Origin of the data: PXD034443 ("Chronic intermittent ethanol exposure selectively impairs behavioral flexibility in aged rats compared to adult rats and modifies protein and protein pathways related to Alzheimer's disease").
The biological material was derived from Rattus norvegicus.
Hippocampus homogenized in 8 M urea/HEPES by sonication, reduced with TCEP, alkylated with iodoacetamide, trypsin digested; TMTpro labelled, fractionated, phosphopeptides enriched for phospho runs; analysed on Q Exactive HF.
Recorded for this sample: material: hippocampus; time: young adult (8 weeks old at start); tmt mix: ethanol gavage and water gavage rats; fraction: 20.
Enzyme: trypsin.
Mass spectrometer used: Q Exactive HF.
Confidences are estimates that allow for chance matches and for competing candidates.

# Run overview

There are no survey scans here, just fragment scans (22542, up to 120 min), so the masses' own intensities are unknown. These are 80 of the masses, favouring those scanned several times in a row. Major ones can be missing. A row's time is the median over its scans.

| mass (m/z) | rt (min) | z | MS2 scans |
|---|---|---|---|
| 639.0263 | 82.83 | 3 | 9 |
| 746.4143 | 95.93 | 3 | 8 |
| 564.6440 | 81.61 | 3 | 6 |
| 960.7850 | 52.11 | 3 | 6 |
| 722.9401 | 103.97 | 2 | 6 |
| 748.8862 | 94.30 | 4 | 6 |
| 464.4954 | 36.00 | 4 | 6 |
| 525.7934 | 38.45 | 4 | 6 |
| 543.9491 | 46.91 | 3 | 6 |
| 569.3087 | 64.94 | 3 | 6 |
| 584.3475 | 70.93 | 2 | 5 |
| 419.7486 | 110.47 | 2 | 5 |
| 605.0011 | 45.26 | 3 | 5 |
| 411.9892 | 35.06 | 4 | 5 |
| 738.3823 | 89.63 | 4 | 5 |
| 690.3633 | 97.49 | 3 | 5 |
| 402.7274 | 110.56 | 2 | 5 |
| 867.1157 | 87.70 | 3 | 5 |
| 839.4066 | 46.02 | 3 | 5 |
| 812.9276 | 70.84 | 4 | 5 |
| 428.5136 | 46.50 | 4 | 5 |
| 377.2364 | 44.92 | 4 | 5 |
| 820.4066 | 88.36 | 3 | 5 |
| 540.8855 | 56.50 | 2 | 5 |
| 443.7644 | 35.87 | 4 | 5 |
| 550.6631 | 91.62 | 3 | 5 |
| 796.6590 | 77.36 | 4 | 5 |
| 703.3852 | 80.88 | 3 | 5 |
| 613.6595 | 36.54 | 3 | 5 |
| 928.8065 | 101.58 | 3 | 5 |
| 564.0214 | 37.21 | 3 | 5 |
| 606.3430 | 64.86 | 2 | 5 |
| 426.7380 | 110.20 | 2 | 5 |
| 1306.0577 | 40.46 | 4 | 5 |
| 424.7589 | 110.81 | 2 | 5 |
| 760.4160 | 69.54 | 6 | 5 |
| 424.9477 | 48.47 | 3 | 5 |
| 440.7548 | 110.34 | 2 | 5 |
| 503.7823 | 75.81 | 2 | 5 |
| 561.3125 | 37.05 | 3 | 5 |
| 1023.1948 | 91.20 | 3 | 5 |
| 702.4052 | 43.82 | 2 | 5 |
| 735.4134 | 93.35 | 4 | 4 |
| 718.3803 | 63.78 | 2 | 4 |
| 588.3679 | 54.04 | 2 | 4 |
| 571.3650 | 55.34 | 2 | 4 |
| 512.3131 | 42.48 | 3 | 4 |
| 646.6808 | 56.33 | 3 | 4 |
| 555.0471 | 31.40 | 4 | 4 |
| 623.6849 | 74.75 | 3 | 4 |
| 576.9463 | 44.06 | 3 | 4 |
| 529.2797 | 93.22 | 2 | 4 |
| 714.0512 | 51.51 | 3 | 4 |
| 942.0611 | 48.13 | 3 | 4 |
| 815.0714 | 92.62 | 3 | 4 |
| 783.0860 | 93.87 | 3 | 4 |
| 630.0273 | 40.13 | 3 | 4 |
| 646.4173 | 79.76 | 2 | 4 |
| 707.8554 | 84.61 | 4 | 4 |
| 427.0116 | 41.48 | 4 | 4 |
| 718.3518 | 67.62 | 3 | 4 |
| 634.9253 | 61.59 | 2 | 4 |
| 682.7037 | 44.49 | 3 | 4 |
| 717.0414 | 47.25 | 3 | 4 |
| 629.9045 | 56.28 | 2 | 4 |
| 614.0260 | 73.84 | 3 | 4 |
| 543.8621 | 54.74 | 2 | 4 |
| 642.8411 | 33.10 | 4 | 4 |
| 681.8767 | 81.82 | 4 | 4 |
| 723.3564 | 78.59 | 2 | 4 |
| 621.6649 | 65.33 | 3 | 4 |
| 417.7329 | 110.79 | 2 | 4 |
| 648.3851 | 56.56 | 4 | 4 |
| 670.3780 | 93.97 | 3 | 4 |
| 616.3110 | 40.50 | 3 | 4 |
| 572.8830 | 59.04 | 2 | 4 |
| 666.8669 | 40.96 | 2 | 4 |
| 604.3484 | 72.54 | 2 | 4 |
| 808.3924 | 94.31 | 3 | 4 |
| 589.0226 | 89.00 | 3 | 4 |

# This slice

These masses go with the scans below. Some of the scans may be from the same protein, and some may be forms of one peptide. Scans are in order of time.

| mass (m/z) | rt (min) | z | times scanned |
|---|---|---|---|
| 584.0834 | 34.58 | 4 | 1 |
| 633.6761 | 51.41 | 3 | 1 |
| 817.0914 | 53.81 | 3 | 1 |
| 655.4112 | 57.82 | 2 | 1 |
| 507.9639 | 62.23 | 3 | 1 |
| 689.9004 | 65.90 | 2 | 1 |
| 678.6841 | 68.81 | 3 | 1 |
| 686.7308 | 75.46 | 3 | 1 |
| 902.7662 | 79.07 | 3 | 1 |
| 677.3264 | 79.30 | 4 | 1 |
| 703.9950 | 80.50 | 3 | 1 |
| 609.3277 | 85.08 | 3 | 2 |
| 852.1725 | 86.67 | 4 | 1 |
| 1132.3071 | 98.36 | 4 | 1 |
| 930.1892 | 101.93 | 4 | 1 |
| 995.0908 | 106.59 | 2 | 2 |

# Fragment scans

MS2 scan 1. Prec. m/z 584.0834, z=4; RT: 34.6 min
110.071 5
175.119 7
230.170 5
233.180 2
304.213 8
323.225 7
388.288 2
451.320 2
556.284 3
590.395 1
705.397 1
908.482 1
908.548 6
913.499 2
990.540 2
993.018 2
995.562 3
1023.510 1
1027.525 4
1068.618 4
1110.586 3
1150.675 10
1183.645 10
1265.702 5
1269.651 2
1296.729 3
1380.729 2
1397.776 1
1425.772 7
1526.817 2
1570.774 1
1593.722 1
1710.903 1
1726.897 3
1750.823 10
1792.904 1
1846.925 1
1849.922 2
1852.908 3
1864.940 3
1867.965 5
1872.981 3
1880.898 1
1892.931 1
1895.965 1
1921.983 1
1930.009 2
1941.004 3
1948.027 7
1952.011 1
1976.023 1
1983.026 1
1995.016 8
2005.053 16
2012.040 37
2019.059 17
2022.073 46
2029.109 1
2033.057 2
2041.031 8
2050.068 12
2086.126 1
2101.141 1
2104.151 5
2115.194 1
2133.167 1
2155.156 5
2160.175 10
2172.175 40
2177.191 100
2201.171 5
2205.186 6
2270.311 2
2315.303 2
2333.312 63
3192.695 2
What it could be:
1. (tmtpro)-SK(tmtpro)EDDLETAEK(tmtpro)R (prob. 90%)
Source protein: A-kinase anchor protein 12 (Akap12, Q5QD51)
Ion assignments:
* 175.12 = y1
* 304.21 = y2++
* 590.40 = y2-NH3
* 908.55 = y5
* 1068.62 = b4
* 1150.68 = y7
* 1183.65 = b5
* 1265.70 = y8
* 1296.73 = b6
* 1380.73 = y9
* 1397.78 = a7
* 1425.77 = b7
* 1526.82 = b8
* 1726.90 = b10
* 2333.31 = precursor

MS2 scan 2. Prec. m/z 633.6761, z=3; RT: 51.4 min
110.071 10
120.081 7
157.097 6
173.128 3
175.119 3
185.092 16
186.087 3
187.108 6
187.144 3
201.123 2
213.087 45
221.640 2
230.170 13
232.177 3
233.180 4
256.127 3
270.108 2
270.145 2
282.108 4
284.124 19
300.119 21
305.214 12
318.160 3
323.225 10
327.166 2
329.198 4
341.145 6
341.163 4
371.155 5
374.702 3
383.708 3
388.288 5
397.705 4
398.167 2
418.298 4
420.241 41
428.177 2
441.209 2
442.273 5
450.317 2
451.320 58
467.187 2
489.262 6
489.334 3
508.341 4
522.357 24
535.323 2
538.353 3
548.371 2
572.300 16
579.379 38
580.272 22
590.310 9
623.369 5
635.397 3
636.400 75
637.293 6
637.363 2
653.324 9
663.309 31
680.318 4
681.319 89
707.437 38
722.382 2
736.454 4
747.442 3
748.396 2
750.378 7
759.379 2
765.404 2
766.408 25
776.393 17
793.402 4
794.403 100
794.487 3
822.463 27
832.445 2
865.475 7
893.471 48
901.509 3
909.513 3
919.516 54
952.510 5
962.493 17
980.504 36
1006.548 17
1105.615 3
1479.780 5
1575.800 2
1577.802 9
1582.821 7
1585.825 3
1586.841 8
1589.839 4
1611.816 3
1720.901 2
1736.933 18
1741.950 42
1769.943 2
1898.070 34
What it could be:
1. (tmtpro)-N(deam)C(cam)TIVSPDAGGAK(tmtpro) (prob. 99%)
Source protein: Ribose-phosphate pyrophosphokinase 1 (Prps1, P60892)
Ion assignments:
* 157.10 = int SP-CO
* 185.09 = int SP
* 186.09 = int AGG
* 187.11 = int VS
* 213.09 = int PD
* 282.11 = int SPD-H2O
* 284.12 = int PDA
* 300.12 = int SPD
* 305.21 = tag ion
* 341.15 = int PDAG
* 371.16 = int SPDA
* 398.17 = int PDAGG
* 420.24 = b1
* 451.32 = y1
* 522.36 = y2
* 579.38 = y3
* 580.27 = b2
* 636.40 = y4
* 653.32 = a3
* 663.31 = b3-H2O
* 681.32 = b3
* 707.44 = y5
* 766.41 = a4
* 776.39 = b4-H2O
* 794.40 = b4
* 822.46 = y6
* 865.48 = a5
* 893.47 = b5
* 901.51 = y7-H2O
* 919.52 = y7
* 952.51 = a6
* 962.49 = b6-H2O
* 980.50 = b6
* 1006.55 = y8
* 1105.62 = y9
* 1479.78 = y12

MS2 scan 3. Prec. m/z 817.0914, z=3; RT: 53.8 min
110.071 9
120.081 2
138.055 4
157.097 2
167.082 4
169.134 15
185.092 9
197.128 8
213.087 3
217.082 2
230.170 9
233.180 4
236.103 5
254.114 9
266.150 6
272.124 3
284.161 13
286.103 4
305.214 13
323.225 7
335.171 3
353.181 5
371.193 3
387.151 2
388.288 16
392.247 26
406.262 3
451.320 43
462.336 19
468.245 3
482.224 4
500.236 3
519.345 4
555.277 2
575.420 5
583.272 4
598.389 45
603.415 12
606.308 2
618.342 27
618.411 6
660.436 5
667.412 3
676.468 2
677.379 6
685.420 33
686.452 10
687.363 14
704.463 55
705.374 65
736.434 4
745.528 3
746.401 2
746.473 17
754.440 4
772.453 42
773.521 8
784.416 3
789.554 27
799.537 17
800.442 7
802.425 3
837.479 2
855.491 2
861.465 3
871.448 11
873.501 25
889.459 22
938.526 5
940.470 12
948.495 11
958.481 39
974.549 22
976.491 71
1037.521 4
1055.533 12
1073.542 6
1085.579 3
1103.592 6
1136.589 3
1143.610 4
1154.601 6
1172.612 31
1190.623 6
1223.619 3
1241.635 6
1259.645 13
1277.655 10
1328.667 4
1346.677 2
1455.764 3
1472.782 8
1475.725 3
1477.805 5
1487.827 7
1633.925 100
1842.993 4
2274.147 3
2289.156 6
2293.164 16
What it could be:
1. (tmtpro)-SPESPSSPVSSETTSSFK(tmtpro) (prob. 99%)
Source protein: A-kinase anchor protein 12 (Akap12, Q5QD51)
Ion assignments:
* 120.08 = F immonium
* 157.10 = int SP-CO
* 167.08 = int SP-H2O
* 169.13 = int PV-CO
* 185.09 = int SP
* 197.13 = int PV
* 217.08 = int ES
* 254.11 = int SPS-H2O
* 266.15 = int SPV-H2O
* 272.12 = int SPS
* 284.16 = int SPV
* 305.21 = tag ion
* 371.19 = int SSPV
* 392.25 = b1
* 451.32 = y1
* 468.25 = int PSSPV
* 500.24 = int PVSSE
* 555.28 = int PSSPVS
* 598.39 = y2
* 618.34 = b3
* 667.41 = y3-H2O
* 677.38 = a4
* 685.42 = y3
* 687.36 = b4-H2O
* 705.37 = b4
* 754.44 = y4-H2O
* 772.45 = y4
* 784.42 = b5-H2O
* 802.43 = b5
* 855.49 = y5-H2O
* 861.47 = a6
* 871.45 = b6-H2O
* 873.50 = y5
* 889.46 = b6
* 948.50 = a7
* 958.48 = b7-H2O
* 974.55 = y6
* 976.49 = b7
* 1055.53 = b8-H2O
* 1073.54 = b8
* 1085.58 = y7-H2O
* 1103.59 = y7
* 1154.60 = b9-H2O
* 1172.61 = b9
* 1190.62 = y8
* 1241.64 = b10-H2O
* 1259.65 = b10
* 1277.66 = y9
* 1328.67 = b11-H2O
* 1346.68 = b11
* 1455.76 = y11-H2O
* 1475.73 = b12

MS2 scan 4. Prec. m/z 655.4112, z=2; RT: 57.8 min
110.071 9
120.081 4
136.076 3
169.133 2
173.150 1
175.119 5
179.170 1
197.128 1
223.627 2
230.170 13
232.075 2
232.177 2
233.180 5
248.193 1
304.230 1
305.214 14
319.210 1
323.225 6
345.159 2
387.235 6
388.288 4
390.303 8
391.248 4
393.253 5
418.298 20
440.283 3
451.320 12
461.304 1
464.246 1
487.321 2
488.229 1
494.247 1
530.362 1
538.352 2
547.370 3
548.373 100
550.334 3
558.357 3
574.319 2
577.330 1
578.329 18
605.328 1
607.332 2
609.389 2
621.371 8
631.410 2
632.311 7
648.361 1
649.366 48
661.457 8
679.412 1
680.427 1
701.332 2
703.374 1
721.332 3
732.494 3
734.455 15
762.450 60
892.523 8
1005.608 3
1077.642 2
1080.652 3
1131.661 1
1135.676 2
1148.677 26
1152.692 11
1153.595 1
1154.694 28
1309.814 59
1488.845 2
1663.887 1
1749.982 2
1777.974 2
What it could be:
1. (tmtpro)-LGGVMPK(tmtpro) (prob. 60%)
2. (tmtpro)-GLGVMPK(tmtpro) (prob. 10%)
The order of two neighbouring residues is in doubt.
Ion assignments (best match):
* 305.21 = tag ion
* 345.16 = int GGVM
* 390.30 = a1
* 418.30 = b1
* 451.32 = y1
* 530.36 = y2-H2O
* 548.37 = y2
* 631.41 = b4
* 679.41 = y3
* 734.46 = a5
* 762.45 = b5
* 892.52 = y6
* 1309.81 = precursor

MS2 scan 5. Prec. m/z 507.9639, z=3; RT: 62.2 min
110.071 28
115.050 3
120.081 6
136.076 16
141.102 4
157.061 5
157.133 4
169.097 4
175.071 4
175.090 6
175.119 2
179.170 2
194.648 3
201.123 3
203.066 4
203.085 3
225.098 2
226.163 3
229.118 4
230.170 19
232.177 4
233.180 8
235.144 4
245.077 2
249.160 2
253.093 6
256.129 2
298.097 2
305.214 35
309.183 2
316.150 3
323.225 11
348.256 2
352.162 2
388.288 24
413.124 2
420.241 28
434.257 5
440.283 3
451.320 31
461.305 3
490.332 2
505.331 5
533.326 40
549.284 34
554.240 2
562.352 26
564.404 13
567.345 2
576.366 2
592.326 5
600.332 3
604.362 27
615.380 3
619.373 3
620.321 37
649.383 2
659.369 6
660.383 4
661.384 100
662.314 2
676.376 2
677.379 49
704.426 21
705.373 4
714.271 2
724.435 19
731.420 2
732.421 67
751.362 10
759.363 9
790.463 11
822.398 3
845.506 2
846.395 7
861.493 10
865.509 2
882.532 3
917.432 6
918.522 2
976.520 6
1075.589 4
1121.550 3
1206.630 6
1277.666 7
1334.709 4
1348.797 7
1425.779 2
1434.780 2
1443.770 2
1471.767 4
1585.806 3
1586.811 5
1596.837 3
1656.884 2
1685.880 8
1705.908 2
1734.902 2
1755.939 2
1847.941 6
What it could be:
1. (tmtpro)-DLAGALDE(-h2o)K(tmtpro) (prob. 75%)
2. (tmtpro)-DLAGALD(-h2o)EK(tmtpro) (prob. 15%)
These differ only in where the modification sits.
Source protein: Similar to ADP-ribosylation factor-like 10B (Predicted) (Arl8a, A6ICE2)
Ion assignments (best match):
* 201.12 = int LD-CO
* 226.16 = y1++
* 229.12 = int LD
* 305.21 = tag ion
* 420.24 = b1
* 451.32 = y1
* 505.33 = a2
* 533.33 = b2
* 562.35 = y2
* 576.37 = a3
* 604.36 = b3
* 659.37 = y3-H2O
* 661.38 = b4
* 677.38 = y3
* 704.43 = a5
* 732.42 = b5
* 790.46 = y4
* 845.51 = b6
* 861.49 = y5
* 918.52 = y6

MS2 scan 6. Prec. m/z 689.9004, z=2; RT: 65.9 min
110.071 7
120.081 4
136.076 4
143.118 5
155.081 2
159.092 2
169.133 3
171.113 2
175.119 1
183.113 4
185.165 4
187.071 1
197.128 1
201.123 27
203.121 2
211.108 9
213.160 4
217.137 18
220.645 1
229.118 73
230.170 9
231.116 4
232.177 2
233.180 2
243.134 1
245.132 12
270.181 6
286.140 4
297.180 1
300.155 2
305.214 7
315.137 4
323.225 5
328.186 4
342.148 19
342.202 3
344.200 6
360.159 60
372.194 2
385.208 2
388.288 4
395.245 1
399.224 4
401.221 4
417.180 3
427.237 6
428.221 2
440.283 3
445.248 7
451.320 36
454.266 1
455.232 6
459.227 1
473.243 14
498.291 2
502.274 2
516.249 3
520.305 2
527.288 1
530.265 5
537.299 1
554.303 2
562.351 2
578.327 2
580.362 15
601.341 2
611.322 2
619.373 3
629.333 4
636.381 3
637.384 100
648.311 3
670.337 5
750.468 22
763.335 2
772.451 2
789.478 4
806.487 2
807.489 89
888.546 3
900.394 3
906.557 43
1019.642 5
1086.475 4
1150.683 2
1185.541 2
What it could be:
1. EVMIVGIGEK(tmtpro) (prob. 99%)
Source protein: ATP synthase F(1) complex subunit gamma, mitochondrial (Atp5f1c, P35435)
Ion assignments:
* 143.12 = int GI-CO
* 171.11 = int GI
* 185.17 = int IV-CO
* 187.07 = int GE
* 201.12 = a2
* 203.12 = int VM-CO
* 211.11 = b2-H2O
* 213.16 = int IV
* 217.14 = int MI-CO
* 229.12 = b2
* 231.12 = int VM
* 245.13 = int MI
* 270.18 = int IVG
* 300.16 = int IGE
* 305.21 = tag ion
* 342.15 = b3-H2O
* 344.20 = int VMI
* 360.16 = b3
* 395.25 = y5-H2O++
* 401.22 = int MIVG
* 445.25 = a4
* 451.32 = y1
* 455.23 = b4-H2O
* 473.24 = b4
* 554.30 = b5-H2O
* 562.35 = y2-H2O
* 580.36 = y2
* 601.34 = a6
* 611.32 = b6-H2O
* 619.37 = y3-H2O
* 629.33 = b6
* 637.38 = y3
* 750.47 = y4
* 789.48 = y5-H2O
* 807.49 = y5
* 888.55 = y6-H2O
* 906.56 = y6
* 1019.64 = y7
* 1150.68 = y8

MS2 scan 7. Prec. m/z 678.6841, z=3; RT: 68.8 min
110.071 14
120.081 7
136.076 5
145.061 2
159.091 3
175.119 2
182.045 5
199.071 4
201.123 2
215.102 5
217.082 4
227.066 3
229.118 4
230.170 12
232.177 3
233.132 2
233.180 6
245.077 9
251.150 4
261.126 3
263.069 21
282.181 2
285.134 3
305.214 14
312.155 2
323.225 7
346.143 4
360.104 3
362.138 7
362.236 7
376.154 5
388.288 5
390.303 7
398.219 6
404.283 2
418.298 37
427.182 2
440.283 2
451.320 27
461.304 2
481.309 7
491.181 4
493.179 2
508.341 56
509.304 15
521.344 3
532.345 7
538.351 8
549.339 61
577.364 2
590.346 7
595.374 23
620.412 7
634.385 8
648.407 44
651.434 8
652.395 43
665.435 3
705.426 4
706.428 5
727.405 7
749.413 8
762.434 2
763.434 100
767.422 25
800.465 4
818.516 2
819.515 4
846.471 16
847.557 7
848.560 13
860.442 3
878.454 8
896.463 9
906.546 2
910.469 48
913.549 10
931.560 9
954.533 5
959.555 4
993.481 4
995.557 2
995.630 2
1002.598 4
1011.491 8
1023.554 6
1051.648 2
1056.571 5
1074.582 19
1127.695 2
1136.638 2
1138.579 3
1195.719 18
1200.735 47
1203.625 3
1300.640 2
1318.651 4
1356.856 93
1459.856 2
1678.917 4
What it could be:
1. (tmtpro)-IMVDM(ox)LDEDGSGK(tmtpro) (prob. 99%)
Source protein: Calpain-2 catalytic subunit (Capn2, Q07009)
Ion assignments:
* 145.06 = int GS
* 201.12 = int LD-CO
* 215.10 = int VD
* 217.08 = int DE-CO
* 227.07 = int DE-H2O
* 229.12 = int LD
* 233.13 = int M(ox)L-CO
* 245.08 = int DE
* 261.13 = int M(ox)L
* 263.07 = int DM(ox)
* 305.21 = tag ion
* 346.14 = int MVD
* 360.10 = int DED
* 362.14 = int VDM(ox)
* 376.15 = int DM(ox)L
* 390.30 = a1
* 418.30 = b1
* 451.32 = y1
* 491.18 = int DM(ox)LD
* 493.18 = int MVDM(ox)
* 508.34 = y2
* 521.34 = a2
* 549.34 = b2
* 577.36 = y3-H2O
* 595.37 = y3
* 620.41 = a3
* 634.39 = y4-H2O
* 648.41 = b3
* 652.40 = y4
* 749.41 = y5-H2O
* 763.43 = b4
* 767.42 = y5
* 846.47 = b5-CH4SO
* 878.45 = y6-H2O
* 896.46 = y6
* 910.47 = b5
* 959.56 = b6-CH4SO
* 993.48 = y7-H2O
* 995.56 = a6
* 1011.49 = y7
* 1023.55 = b6
* 1074.58 = b7-CH4SO
* 1138.58 = b7
* 1203.63 = b8-CH4SO
* 1318.65 = b9-CH4SO

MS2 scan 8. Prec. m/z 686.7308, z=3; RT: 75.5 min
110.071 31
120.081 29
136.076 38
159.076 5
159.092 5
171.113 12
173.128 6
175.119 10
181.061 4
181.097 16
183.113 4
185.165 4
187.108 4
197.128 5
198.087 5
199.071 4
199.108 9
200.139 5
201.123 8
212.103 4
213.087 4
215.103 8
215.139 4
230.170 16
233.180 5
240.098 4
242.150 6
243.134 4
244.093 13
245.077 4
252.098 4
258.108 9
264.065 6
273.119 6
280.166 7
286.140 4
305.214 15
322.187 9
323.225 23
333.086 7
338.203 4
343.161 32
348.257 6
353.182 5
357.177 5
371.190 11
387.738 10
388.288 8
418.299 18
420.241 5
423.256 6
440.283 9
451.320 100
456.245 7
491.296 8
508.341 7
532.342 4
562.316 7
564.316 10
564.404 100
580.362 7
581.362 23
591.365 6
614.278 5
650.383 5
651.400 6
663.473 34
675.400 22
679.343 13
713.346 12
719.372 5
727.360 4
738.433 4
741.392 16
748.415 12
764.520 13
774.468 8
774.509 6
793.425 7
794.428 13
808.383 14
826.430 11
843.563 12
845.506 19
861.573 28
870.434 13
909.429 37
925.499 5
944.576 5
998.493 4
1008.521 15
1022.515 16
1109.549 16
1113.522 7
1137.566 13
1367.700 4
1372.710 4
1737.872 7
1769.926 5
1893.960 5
What it could be:
1. VDQIQEIVTGNPTVIK(tmtpro) (prob. 99%)
Source protein: IQ motif containing GTPase activating protein 1 (Iqgap1, A0A8I6AJK7)
Ion assignments:
* 187.11 = a2
* 215.10 = b2
* 273.12 = int TGN
* 305.21 = tag ion
* 343.16 = b3
* 353.18 = int IQE-H2O
* 357.18 = int DQI
* 371.19 = int IQE
* 451.32 = y1
* 456.25 = b4
* 564.40 = y2
* 663.47 = y3
* 713.35 = b6
* 764.52 = y4
* 826.43 = b7
* 843.56 = y5-H2O
* 861.57 = y5
* 925.50 = b8

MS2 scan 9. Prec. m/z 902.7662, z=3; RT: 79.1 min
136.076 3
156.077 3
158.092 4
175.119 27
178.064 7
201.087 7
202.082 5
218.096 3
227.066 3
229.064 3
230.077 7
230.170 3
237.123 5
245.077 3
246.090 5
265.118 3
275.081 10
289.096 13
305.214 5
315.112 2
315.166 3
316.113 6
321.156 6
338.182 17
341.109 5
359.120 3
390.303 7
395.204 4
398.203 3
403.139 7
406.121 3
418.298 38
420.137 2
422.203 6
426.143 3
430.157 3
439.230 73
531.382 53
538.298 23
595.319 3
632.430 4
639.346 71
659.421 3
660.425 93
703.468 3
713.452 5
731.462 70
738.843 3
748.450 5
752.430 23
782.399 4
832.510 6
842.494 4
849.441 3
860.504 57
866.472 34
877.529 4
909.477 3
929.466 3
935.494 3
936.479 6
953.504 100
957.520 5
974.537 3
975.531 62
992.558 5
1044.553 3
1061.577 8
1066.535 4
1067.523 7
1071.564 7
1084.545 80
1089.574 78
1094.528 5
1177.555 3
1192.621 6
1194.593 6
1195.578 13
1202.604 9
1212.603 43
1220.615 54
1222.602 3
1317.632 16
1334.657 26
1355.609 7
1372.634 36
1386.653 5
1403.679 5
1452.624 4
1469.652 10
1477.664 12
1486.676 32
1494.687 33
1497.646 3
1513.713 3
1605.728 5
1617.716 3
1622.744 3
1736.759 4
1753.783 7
What it could be:
1. (tmtpro)-LIEAEDNMNC(cam)QMSNITVTYR (prob. 99%)
Source protein: Small nuclear ribonucleoprotein Sm D3 (Snrpd3, A0ABK0L1P4)
Ion assignments:
* 136.08 = Y immonium
* 158.09 = y1-NH3
* 175.12 = y1
* 201.09 = int EA
* 202.08 = int SN
* 218.10 = int NM-CO
* 227.07 = int ED-H2O
* 230.08 = int DN
* 237.12 = int TY-CO
* 245.08 = int ED
* 246.09 = int NM
* 265.12 = int TY
* 275.08 = int NC(cam)
* 289.10 = int C(cam)Q
* 305.21 = tag ion
* 315.17 = int SNI
* 316.11 = int AED
* 321.16 = y2-NH3
* 338.18 = y2
* 341.11 = int EDN-H2O
* 359.12 = int EDN
* 390.30 = a1
* 403.14 = int NC(cam)Q
* 406.12 = int MNC(cam)
* 418.30 = b1
* 420.14 = int C(cam)QM
* 422.20 = y3-NH3
* 430.16 = int AEDN
* 439.23 = y3
* 531.38 = b2
* 538.30 = y4
* 632.43 = a3
* 639.35 = y5
* 660.43 = b3
* 703.47 = a4
* 713.45 = b4-H2O
* 731.46 = b4
* 752.43 = y6
* 832.51 = a5
* 842.49 = b5-H2O
* 849.44 = y7-NH3
* 860.50 = b5
* 866.47 = y7
* 935.49 = y8-H2O
* 936.48 = y8-NH3
* 953.50 = y8
* 957.52 = b6-H2O
* 975.53 = b6
* 1061.58 = a7
* 1066.54 = y9-H2O
* 1067.52 = y9-NH3
* 1071.56 = b7-H2O
* 1084.55 = y9
* 1089.57 = b7
* 1192.62 = a8
* 1194.59 = y10-H2O
* 1195.58 = y10-NH3
* 1202.60 = b8-H2O
* 1212.60 = y10
* 1220.62 = b8
* 1317.63 = b9-NH3
* 1334.66 = b9
* 1355.61 = y11-NH3
* 1372.63 = y11
* 1469.65 = y12-NH3
* 1477.66 = b10-NH3
* 1486.68 = y12
* 1494.69 = b10
* 1605.73 = b11-NH3
* 1617.72 = y13
* 1622.74 = b11
* 1736.76 = b12-NH3
* 1753.78 = b12

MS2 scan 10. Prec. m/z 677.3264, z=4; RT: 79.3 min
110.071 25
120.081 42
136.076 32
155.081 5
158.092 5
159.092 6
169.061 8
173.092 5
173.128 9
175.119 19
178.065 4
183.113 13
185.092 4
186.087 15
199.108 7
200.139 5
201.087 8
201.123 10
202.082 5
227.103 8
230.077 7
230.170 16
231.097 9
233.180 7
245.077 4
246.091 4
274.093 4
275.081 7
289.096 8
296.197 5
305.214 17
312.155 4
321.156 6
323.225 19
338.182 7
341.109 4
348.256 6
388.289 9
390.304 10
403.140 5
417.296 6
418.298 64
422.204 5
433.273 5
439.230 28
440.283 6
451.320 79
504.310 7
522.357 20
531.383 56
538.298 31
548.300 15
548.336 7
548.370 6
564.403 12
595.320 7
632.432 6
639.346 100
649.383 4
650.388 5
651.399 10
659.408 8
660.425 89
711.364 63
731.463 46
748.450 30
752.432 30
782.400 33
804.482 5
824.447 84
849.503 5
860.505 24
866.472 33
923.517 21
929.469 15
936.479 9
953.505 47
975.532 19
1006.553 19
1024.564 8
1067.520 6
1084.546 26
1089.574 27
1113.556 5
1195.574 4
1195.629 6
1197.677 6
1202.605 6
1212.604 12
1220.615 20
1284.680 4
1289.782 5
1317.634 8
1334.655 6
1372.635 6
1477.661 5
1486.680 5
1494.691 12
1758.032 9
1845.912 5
Same neutral mass as scan 9, in a different charge state and at about the same time. The peaks in common include that scan's y5, y6, y7, y8, y9, y10, y11 and y12.
What it could be:
1. (tmtpro)-LIEAEDNMNC(cam)QMSNITVTYR (prob. 99%)
Source protein: Small nuclear ribonucleoprotein Sm D3 (Snrpd3, A0ABK0L1P4)
Ion assignments:
* 136.08 = Y immonium
* 158.09 = y1-NH3
* 173.09 = int EA-CO
* 173.13 = int TV-CO
* 175.12 = y1
* 183.11 = int TV-H2O
* 201.09 = int EA
* 201.12 = int TV
* 202.08 = int SN
* 230.08 = int DN
* 245.08 = int ED
* 246.09 = int NM
* 275.08 = int NC(cam)
* 289.10 = int C(cam)Q
* 305.21 = tag ion
* 321.16 = y2-NH3
* 338.18 = y2
* 390.30 = a1
* 403.14 = int NC(cam)Q
* 418.30 = b1
* 422.20 = y3-NH3
* 439.23 = y3
* 531.38 = b2
* 538.30 = y4
* 632.43 = a3
* 639.35 = y5
* 660.43 = b3
* 731.46 = b4
* 752.43 = y6
* 860.51 = b5
* 866.47 = y7
* 936.48 = y8-NH3
* 953.51 = y8
* 975.53 = b6
* 1067.52 = y9-NH3
* 1084.55 = y9
* 1089.57 = b7
* 1195.57 = y10-NH3
* 1202.61 = b8-H2O
* 1212.60 = y10
* 1220.62 = b8
* 1317.63 = b9-NH3
* 1334.66 = b9
* 1372.64 = y11
* 1477.66 = b10-NH3
* 1486.68 = y12
* 1494.69 = b10

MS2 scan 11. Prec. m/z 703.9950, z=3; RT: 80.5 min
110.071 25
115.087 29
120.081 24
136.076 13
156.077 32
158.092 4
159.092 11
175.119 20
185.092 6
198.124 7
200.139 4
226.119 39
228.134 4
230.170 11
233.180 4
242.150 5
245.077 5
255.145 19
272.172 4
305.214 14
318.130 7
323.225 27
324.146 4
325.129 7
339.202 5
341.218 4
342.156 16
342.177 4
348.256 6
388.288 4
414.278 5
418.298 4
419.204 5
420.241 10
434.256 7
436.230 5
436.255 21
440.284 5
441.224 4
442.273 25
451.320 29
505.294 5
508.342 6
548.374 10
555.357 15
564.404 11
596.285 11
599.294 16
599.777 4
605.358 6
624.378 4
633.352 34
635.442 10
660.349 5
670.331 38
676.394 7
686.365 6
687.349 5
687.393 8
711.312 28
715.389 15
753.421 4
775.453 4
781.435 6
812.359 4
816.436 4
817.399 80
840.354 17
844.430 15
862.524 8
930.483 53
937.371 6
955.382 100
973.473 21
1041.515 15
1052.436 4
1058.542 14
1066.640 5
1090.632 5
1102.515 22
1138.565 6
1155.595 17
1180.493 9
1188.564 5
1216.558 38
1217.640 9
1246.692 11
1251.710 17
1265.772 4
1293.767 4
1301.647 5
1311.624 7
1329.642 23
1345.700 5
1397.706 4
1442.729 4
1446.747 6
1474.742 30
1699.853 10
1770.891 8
What it could be:
1. (tmtpro)-MC(cam)DEDPQLFAYNFR (prob. 99%)
Source protein: Dimethyladenosine transferase 1, mitochondrial (Tfb1m, Q811P6)
Ion assignments:
* 120.08 = F immonium
* 136.08 = Y immonium
* 158.09 = y1-NH3
* 175.12 = y1
* 305.21 = tag ion
* 339.20 = int PQL
* 419.20 = y3-NH3
* 436.23 = y3
* 436.26 = b1
* 596.29 = b2
* 599.29 = y4
* 670.33 = y5
* 711.31 = b3
* 812.36 = a4
* 817.40 = y6
* 840.35 = b4
* 930.48 = y7
* 937.37 = b5-H2O
* 955.38 = b5
* 1041.52 = y8-NH3
* 1052.44 = b6
* 1058.54 = y8
* 1138.57 = y9-NH3
* 1155.60 = y9
* 1180.49 = b7

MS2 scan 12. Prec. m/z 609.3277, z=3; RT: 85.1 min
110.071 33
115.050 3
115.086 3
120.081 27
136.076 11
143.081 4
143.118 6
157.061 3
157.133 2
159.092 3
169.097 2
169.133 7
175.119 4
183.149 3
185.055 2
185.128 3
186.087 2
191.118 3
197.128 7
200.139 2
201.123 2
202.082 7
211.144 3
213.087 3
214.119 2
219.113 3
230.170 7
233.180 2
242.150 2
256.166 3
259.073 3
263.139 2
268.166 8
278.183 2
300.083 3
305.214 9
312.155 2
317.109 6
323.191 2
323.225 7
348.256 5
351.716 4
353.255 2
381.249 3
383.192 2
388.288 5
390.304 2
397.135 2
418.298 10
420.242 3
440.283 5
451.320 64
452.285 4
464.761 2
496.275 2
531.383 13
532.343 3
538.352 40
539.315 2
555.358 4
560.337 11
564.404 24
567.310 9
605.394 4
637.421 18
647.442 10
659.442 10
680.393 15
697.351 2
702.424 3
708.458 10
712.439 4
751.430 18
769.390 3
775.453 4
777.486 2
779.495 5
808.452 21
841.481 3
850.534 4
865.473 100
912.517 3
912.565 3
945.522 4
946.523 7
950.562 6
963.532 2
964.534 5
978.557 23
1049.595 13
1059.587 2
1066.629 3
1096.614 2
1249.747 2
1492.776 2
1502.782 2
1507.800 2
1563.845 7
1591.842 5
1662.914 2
What it could be: not identified
A peptide near this m/z would explain some peaks: (tmtpro)-DFLAGGIAAAVSK(tmtpro) (3+), giving y1 451.32, y2 538.35, b2 567.31, y3 637.42, b3 680.39, y4 708.46, b4 751.43, y5 779.50, b5 808.45, y6 850.53, b6 865.47, b7 978.56, b8 1049.60

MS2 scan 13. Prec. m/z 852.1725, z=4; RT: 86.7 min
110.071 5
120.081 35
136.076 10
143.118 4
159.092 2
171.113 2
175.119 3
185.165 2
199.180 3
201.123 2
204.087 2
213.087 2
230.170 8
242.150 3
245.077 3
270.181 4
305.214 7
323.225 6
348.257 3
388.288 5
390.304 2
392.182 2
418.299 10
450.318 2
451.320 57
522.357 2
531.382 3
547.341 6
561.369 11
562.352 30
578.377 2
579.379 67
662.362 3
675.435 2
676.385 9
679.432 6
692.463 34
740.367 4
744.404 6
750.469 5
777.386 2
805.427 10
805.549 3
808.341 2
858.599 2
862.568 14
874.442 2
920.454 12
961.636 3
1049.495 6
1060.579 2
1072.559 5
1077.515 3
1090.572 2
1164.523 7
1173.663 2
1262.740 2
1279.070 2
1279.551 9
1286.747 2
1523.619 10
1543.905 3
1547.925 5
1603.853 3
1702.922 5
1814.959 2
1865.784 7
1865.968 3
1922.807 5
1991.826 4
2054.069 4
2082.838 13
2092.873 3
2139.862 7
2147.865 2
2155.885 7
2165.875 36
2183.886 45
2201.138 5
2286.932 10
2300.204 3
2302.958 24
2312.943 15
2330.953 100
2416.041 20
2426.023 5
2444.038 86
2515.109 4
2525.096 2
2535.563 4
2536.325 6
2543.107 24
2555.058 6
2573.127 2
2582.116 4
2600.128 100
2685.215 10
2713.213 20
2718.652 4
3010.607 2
What it could be:
1. (tmtpro)-LEEEDEDDEDGERGC(cam)TFLVGLIQK(tmtpro) via the M+1 peak (prob. 99%)
Source protein: Calpain-2 catalytic subunit (Capn2, Q07009)
Ion assignments:
* 120.08 = F immonium
* 143.12 = int GL-CO
* 171.11 = int GL
* 242.15 = int IQ
* 245.08 = int ED
* 270.18 = int LVG
* 305.21 = tag ion
* 390.30 = a1
* 418.30 = b1
* 451.32 = y1
* 547.34 = b2
* 561.37 = y2-H2O
* 562.35 = y2-NH3
* 579.38 = y2
* 675.44 = y3-NH3
* 676.39 = b3
* 692.46 = y3
* 805.43 = b4
* 805.55 = y4
* 862.57 = y5
* 920.45 = b5
* 961.64 = y6
* 1049.50 = b6
* 1164.52 = b7
* 1279.55 = b8
* 1523.62 = b10
* 1865.78 = b13
* 1922.81 = b14
* 2082.84 = b15
* 2155.89 = a16
* 2165.88 = b16-H2O
* 2183.89 = b16
* 2302.96 = a17
* 2312.94 = b17-H2O
* 2330.95 = b17
* 2416.04 = a18
* 2426.02 = b18-H2O
* 2444.04 = b18
* 2515.11 = a19
* 2525.10 = b19-H2O
* 2543.11 = b19
* 2582.12 = b20-H2O
* 2600.13 = b20
* 2685.22 = a21
* 2713.21 = b21

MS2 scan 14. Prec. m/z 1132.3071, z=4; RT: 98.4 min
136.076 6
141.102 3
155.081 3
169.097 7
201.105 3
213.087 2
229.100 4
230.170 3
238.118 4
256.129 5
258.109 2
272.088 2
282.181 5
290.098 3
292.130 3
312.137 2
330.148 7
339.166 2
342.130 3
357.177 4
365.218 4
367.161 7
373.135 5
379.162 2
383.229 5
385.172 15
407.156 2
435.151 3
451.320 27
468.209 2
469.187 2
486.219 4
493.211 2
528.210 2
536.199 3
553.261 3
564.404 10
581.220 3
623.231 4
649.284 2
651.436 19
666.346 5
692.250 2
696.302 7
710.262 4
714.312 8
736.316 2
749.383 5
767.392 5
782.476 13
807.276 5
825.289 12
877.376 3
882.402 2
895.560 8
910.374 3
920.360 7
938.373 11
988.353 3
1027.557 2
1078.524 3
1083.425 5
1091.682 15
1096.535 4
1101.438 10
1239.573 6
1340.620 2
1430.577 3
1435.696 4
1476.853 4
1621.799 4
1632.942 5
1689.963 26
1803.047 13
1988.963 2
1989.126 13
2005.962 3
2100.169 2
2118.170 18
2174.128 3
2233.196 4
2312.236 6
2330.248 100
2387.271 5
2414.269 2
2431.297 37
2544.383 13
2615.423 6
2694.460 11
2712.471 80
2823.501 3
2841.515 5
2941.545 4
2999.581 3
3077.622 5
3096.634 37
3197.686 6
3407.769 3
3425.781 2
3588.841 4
What it could be:
1. SDSYQEDIYPMTPGTEPALTPDEWLGGVNRDPVLMSLK(tmtpro) (prob. 99%)
Source protein: Coronin (Coro2b, F1LMV9)
Ion assignments:
* 136.08 = Y immonium
* 141.10 = int PA-CO
* 155.08 = int PG
* 169.10 = int PA
* 201.11 = int PM-CO
* 213.09 = int PD
* 229.10 = int PM
* 238.12 = int TPG-H2O
* 256.13 = int TPG
* 258.11 = int QE
* 272.09 = b3-H2O
* 282.18 = int PAL
* 290.10 = b3
* 292.13 = int YQ
* 312.14 = int PMT-H2O
* 330.15 = int PMT
* 342.13 = int PDE
* 357.18 = int TPGT
* 373.14 = int QED
* 379.16 = int SYQ
* 383.23 = y4-NH3++
* 385.17 = int PGTE
* 435.15 = b4-H2O
* 451.32 = y1
* 486.22 = int QEDI
* 493.21 = int YPMT
* 528.21 = int PDEW
* 536.20 = int YQED
* 553.26 = int PGTEPA
* 564.40 = y2
* 581.22 = b5
* 651.44 = y3
* 692.25 = b6-H2O
* 710.26 = b6
* 782.48 = y4
* 807.28 = b7-H2O
* 825.29 = b7
* 895.56 = y5
* 910.37 = a8
* 920.36 = b8-H2O
* 938.37 = b8
* 1083.43 = b9-H2O
* 1091.68 = y7
* 1101.44 = b9
* 1430.58 = b12
* 1476.85 = y10
* 1632.94 = y12
* 1689.96 = y13
* 1803.05 = y14
* 1989.13 = y15
* 2100.17 = y16-H2O
* 2118.17 = y16
* 2233.20 = y17
* 2312.24 = y18-H2O
* 2330.25 = y18
* 2414.27 = y19-NH3
* 2431.30 = y19
* 2544.38 = y20
* 2615.42 = y21
* 2694.46 = y22-H2O
* 2712.47 = y22
* 2823.50 = y23-H2O
* 2841.52 = y23
* 2999.58 = y25
* 3096.63 = y26
* 3197.69 = y27
* 3407.77 = y29-H2O
* 3425.78 = y29
* 3588.84 = y30

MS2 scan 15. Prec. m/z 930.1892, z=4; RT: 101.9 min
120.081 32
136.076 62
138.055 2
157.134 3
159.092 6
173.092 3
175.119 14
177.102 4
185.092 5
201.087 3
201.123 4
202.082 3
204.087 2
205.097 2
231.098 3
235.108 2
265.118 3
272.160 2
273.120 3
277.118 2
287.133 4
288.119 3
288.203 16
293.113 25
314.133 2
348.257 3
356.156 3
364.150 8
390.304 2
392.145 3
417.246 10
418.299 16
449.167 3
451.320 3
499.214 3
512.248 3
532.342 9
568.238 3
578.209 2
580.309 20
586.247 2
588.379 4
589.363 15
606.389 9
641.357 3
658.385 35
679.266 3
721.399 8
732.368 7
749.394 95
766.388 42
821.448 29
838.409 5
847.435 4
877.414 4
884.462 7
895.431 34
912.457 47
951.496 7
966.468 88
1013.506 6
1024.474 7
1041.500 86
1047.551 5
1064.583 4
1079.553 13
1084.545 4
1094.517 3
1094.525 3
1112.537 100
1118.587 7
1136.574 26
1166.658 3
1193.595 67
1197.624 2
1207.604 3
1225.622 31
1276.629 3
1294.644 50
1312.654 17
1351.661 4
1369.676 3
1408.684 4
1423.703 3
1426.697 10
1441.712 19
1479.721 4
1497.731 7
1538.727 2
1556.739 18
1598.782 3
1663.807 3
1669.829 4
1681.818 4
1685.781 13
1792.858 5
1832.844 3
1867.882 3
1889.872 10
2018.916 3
What it could be:
1. (tmtpro)-INGC(cam)YEALSGGATTEGFEDFTGGIAEWYELR (prob. 99%)
Source protein: Calpain-2 catalytic subunit (Capn2, Q07009)
Ion assignments:
* 120.08 = F immonium
* 136.08 = Y immonium
* 159.09 = W immonium
* 173.09 = int AT
* 175.12 = y1
* 177.10 = int GF-CO
* 201.09 = int EA
* 201.12 = int LS
* 202.08 = int SGG
* 205.10 = int GF
* 231.10 = int TE
* 265.12 = int YE-CO
* 272.16 = int ALS
* 273.12 = int SGGA
* 277.12 = int FE
* 287.13 = int GGAT
* 288.12 = int TEG
* 288.20 = y2
* 293.11 = int YE
* 364.15 = int YEA
* 390.30 = a1
* 392.15 = int FED
* 417.25 = y3
* 418.30 = b1
* 449.17 = int GFED
* 532.34 = b2
* 580.31 = y4
* 589.36 = b3
* 721.40 = a4
* 732.37 = b4-NH3
* 749.39 = b4
* 766.39 = y5
* 877.41 = y6-H2O
* 884.46 = a5
* 895.43 = y6
* 912.46 = b5
* 966.47 = y7
* 1013.51 = a6
* 1024.47 = b6-NH3
* 1041.50 = b6
* 1079.55 = y8
* 1084.55 = a7
* 1094.53 = b7-H2O
* 1112.54 = b7
* 1136.57 = y9
* 1193.60 = y10
* 1197.62 = a8
* 1207.60 = b8-H2O
* 1225.62 = b8
* 1276.63 = y11-H2O
* 1294.64 = y11
* 1312.65 = b9
* 1351.66 = b10-H2O
* 1369.68 = b10
* 1408.68 = b11-H2O
* 1423.70 = y12-H2O
* 1426.70 = b11
* 1441.71 = y12
* 1479.72 = b12-H2O
* 1497.73 = b12
* 1538.73 = y13-H2O
* 1556.74 = y13
* 1598.78 = b13
* 1681.82 = b14-H2O
* 1685.78 = y14
* 1832.84 = y15
* 1867.88 = b16-H2O
* 1889.87 = y16
* 2018.92 = y17

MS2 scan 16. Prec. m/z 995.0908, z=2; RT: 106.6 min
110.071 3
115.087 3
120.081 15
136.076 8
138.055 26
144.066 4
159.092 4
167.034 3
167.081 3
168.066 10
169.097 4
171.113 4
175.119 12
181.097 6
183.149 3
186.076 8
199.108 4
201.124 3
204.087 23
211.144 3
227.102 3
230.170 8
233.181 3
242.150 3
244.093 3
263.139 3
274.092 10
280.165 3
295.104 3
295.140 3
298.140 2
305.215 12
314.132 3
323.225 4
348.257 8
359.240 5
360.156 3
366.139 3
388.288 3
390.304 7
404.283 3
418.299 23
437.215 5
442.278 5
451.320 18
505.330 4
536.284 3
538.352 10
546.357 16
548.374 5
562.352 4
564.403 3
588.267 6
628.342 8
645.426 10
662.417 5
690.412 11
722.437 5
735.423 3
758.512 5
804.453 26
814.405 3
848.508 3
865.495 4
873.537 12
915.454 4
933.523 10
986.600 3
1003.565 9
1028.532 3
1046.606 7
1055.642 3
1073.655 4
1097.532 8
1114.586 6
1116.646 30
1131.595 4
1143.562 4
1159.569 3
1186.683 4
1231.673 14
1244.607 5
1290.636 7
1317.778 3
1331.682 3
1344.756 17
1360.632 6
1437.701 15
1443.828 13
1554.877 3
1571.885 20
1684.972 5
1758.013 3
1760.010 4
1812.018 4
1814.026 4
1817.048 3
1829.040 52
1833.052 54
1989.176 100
What it could be:
1. (tmtpro)-IQVIDISMILAEAIR (prob. 99%)
Source protein: Ribose-phosphate pyrophosphokinase 1 (Prps1, P60892) (or a close relative)
Ion assignments:
* 175.12 = y1
* 305.22 = tag ion
* 359.24 = y3
* 390.30 = a1
* 418.30 = b1
* 546.36 = b2
* 645.43 = b3
* 758.51 = b4
* 873.54 = b5
* 1003.57 = y9
* 1055.64 = b7-H2O
* 1073.66 = b7
* 1116.65 = y10
* 1186.68 = b8-H2O
* 1231.67 = y11
* 1317.78 = b9
* 1344.76 = y12
* 1443.83 = y13
* 1571.89 = y14
* 1989.18 = precursor

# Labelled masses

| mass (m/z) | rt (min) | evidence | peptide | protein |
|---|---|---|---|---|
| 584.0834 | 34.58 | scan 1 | (tmtpro)-SK(tmtpro)EDDLETAEK(tmtpro)R | Akap12 |
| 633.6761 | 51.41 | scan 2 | (tmtpro)-N(deam)C(cam)TIVSPDAGGAK(tmtpro) | Prps1 |
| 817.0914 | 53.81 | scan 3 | (tmtpro)-SPESPSSPVSSETTSSFK(tmtpro) | Akap12 |
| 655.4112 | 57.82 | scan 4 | (tmtpro)-LGGVMPK(tmtpro) (uncertain) | - |
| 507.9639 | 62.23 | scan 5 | (tmtpro)-DLAGALDE(-h2o)K(tmtpro) (site uncertain) | Arl8a |
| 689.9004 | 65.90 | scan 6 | EVMIVGIGEK(tmtpro) | Atp5f1c |
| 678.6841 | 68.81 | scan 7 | (tmtpro)-IMVDM(ox)LDEDGSGK(tmtpro) | Capn2 |
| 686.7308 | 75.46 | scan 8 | VDQIQEIVTGNPTVIK(tmtpro) | Iqgap1 |
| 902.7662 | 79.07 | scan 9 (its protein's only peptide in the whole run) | (tmtpro)-LIEAEDNMNC(cam)QMSNITVTYR | Snrpd3 (rests on one peptide) |
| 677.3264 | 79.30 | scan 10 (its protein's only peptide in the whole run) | (tmtpro)-LIEAEDNMNC(cam)QMSNITVTYR | Snrpd3 (rests on one peptide) |
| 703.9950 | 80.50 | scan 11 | (tmtpro)-MC(cam)DEDPQLFAYNFR | Tfb1m |
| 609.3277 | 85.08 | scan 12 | unlabelled | - |
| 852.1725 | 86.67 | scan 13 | (tmtpro)-LEEEDEDDEDGERGC(cam)TFLVGLIQK(tmtpro) via the M+1 peak | Capn2 |
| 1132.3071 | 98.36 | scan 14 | SDSYQEDIYPMTPGTEPALTPDEWLGGVNRDPVLMSLK(tmtpro) | Coro2b |
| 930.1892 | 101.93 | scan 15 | (tmtpro)-INGC(cam)YEALSGGATTEGFEDFTGGIAEWYELR | Capn2 |
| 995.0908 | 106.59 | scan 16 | (tmtpro)-IQVIDISMILAEAIR | Prps1 (or a close relative) |

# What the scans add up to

- Scans 1 and 3: 2 peptides of A-kinase anchor protein 12 (Akap12, Q5QD51). These scans cover residues 268-285 and 304-315 of its 1687 residues.
- Scans 2 and 16: 2 peptides of Ribose-phosphate pyrophosphokinase 1 (Prps1, P60892). These scans cover residues 164-176 and 287-301 of its 318 residues. 1 of the peptides could also come from a close relative.
- Scans 7, 13 and 15: 3 peptides of Calpain-2 catalytic subunit (Capn2, Q07009). These scans cover residues 188-218, 391-414 and 579-591 of its 700 residues.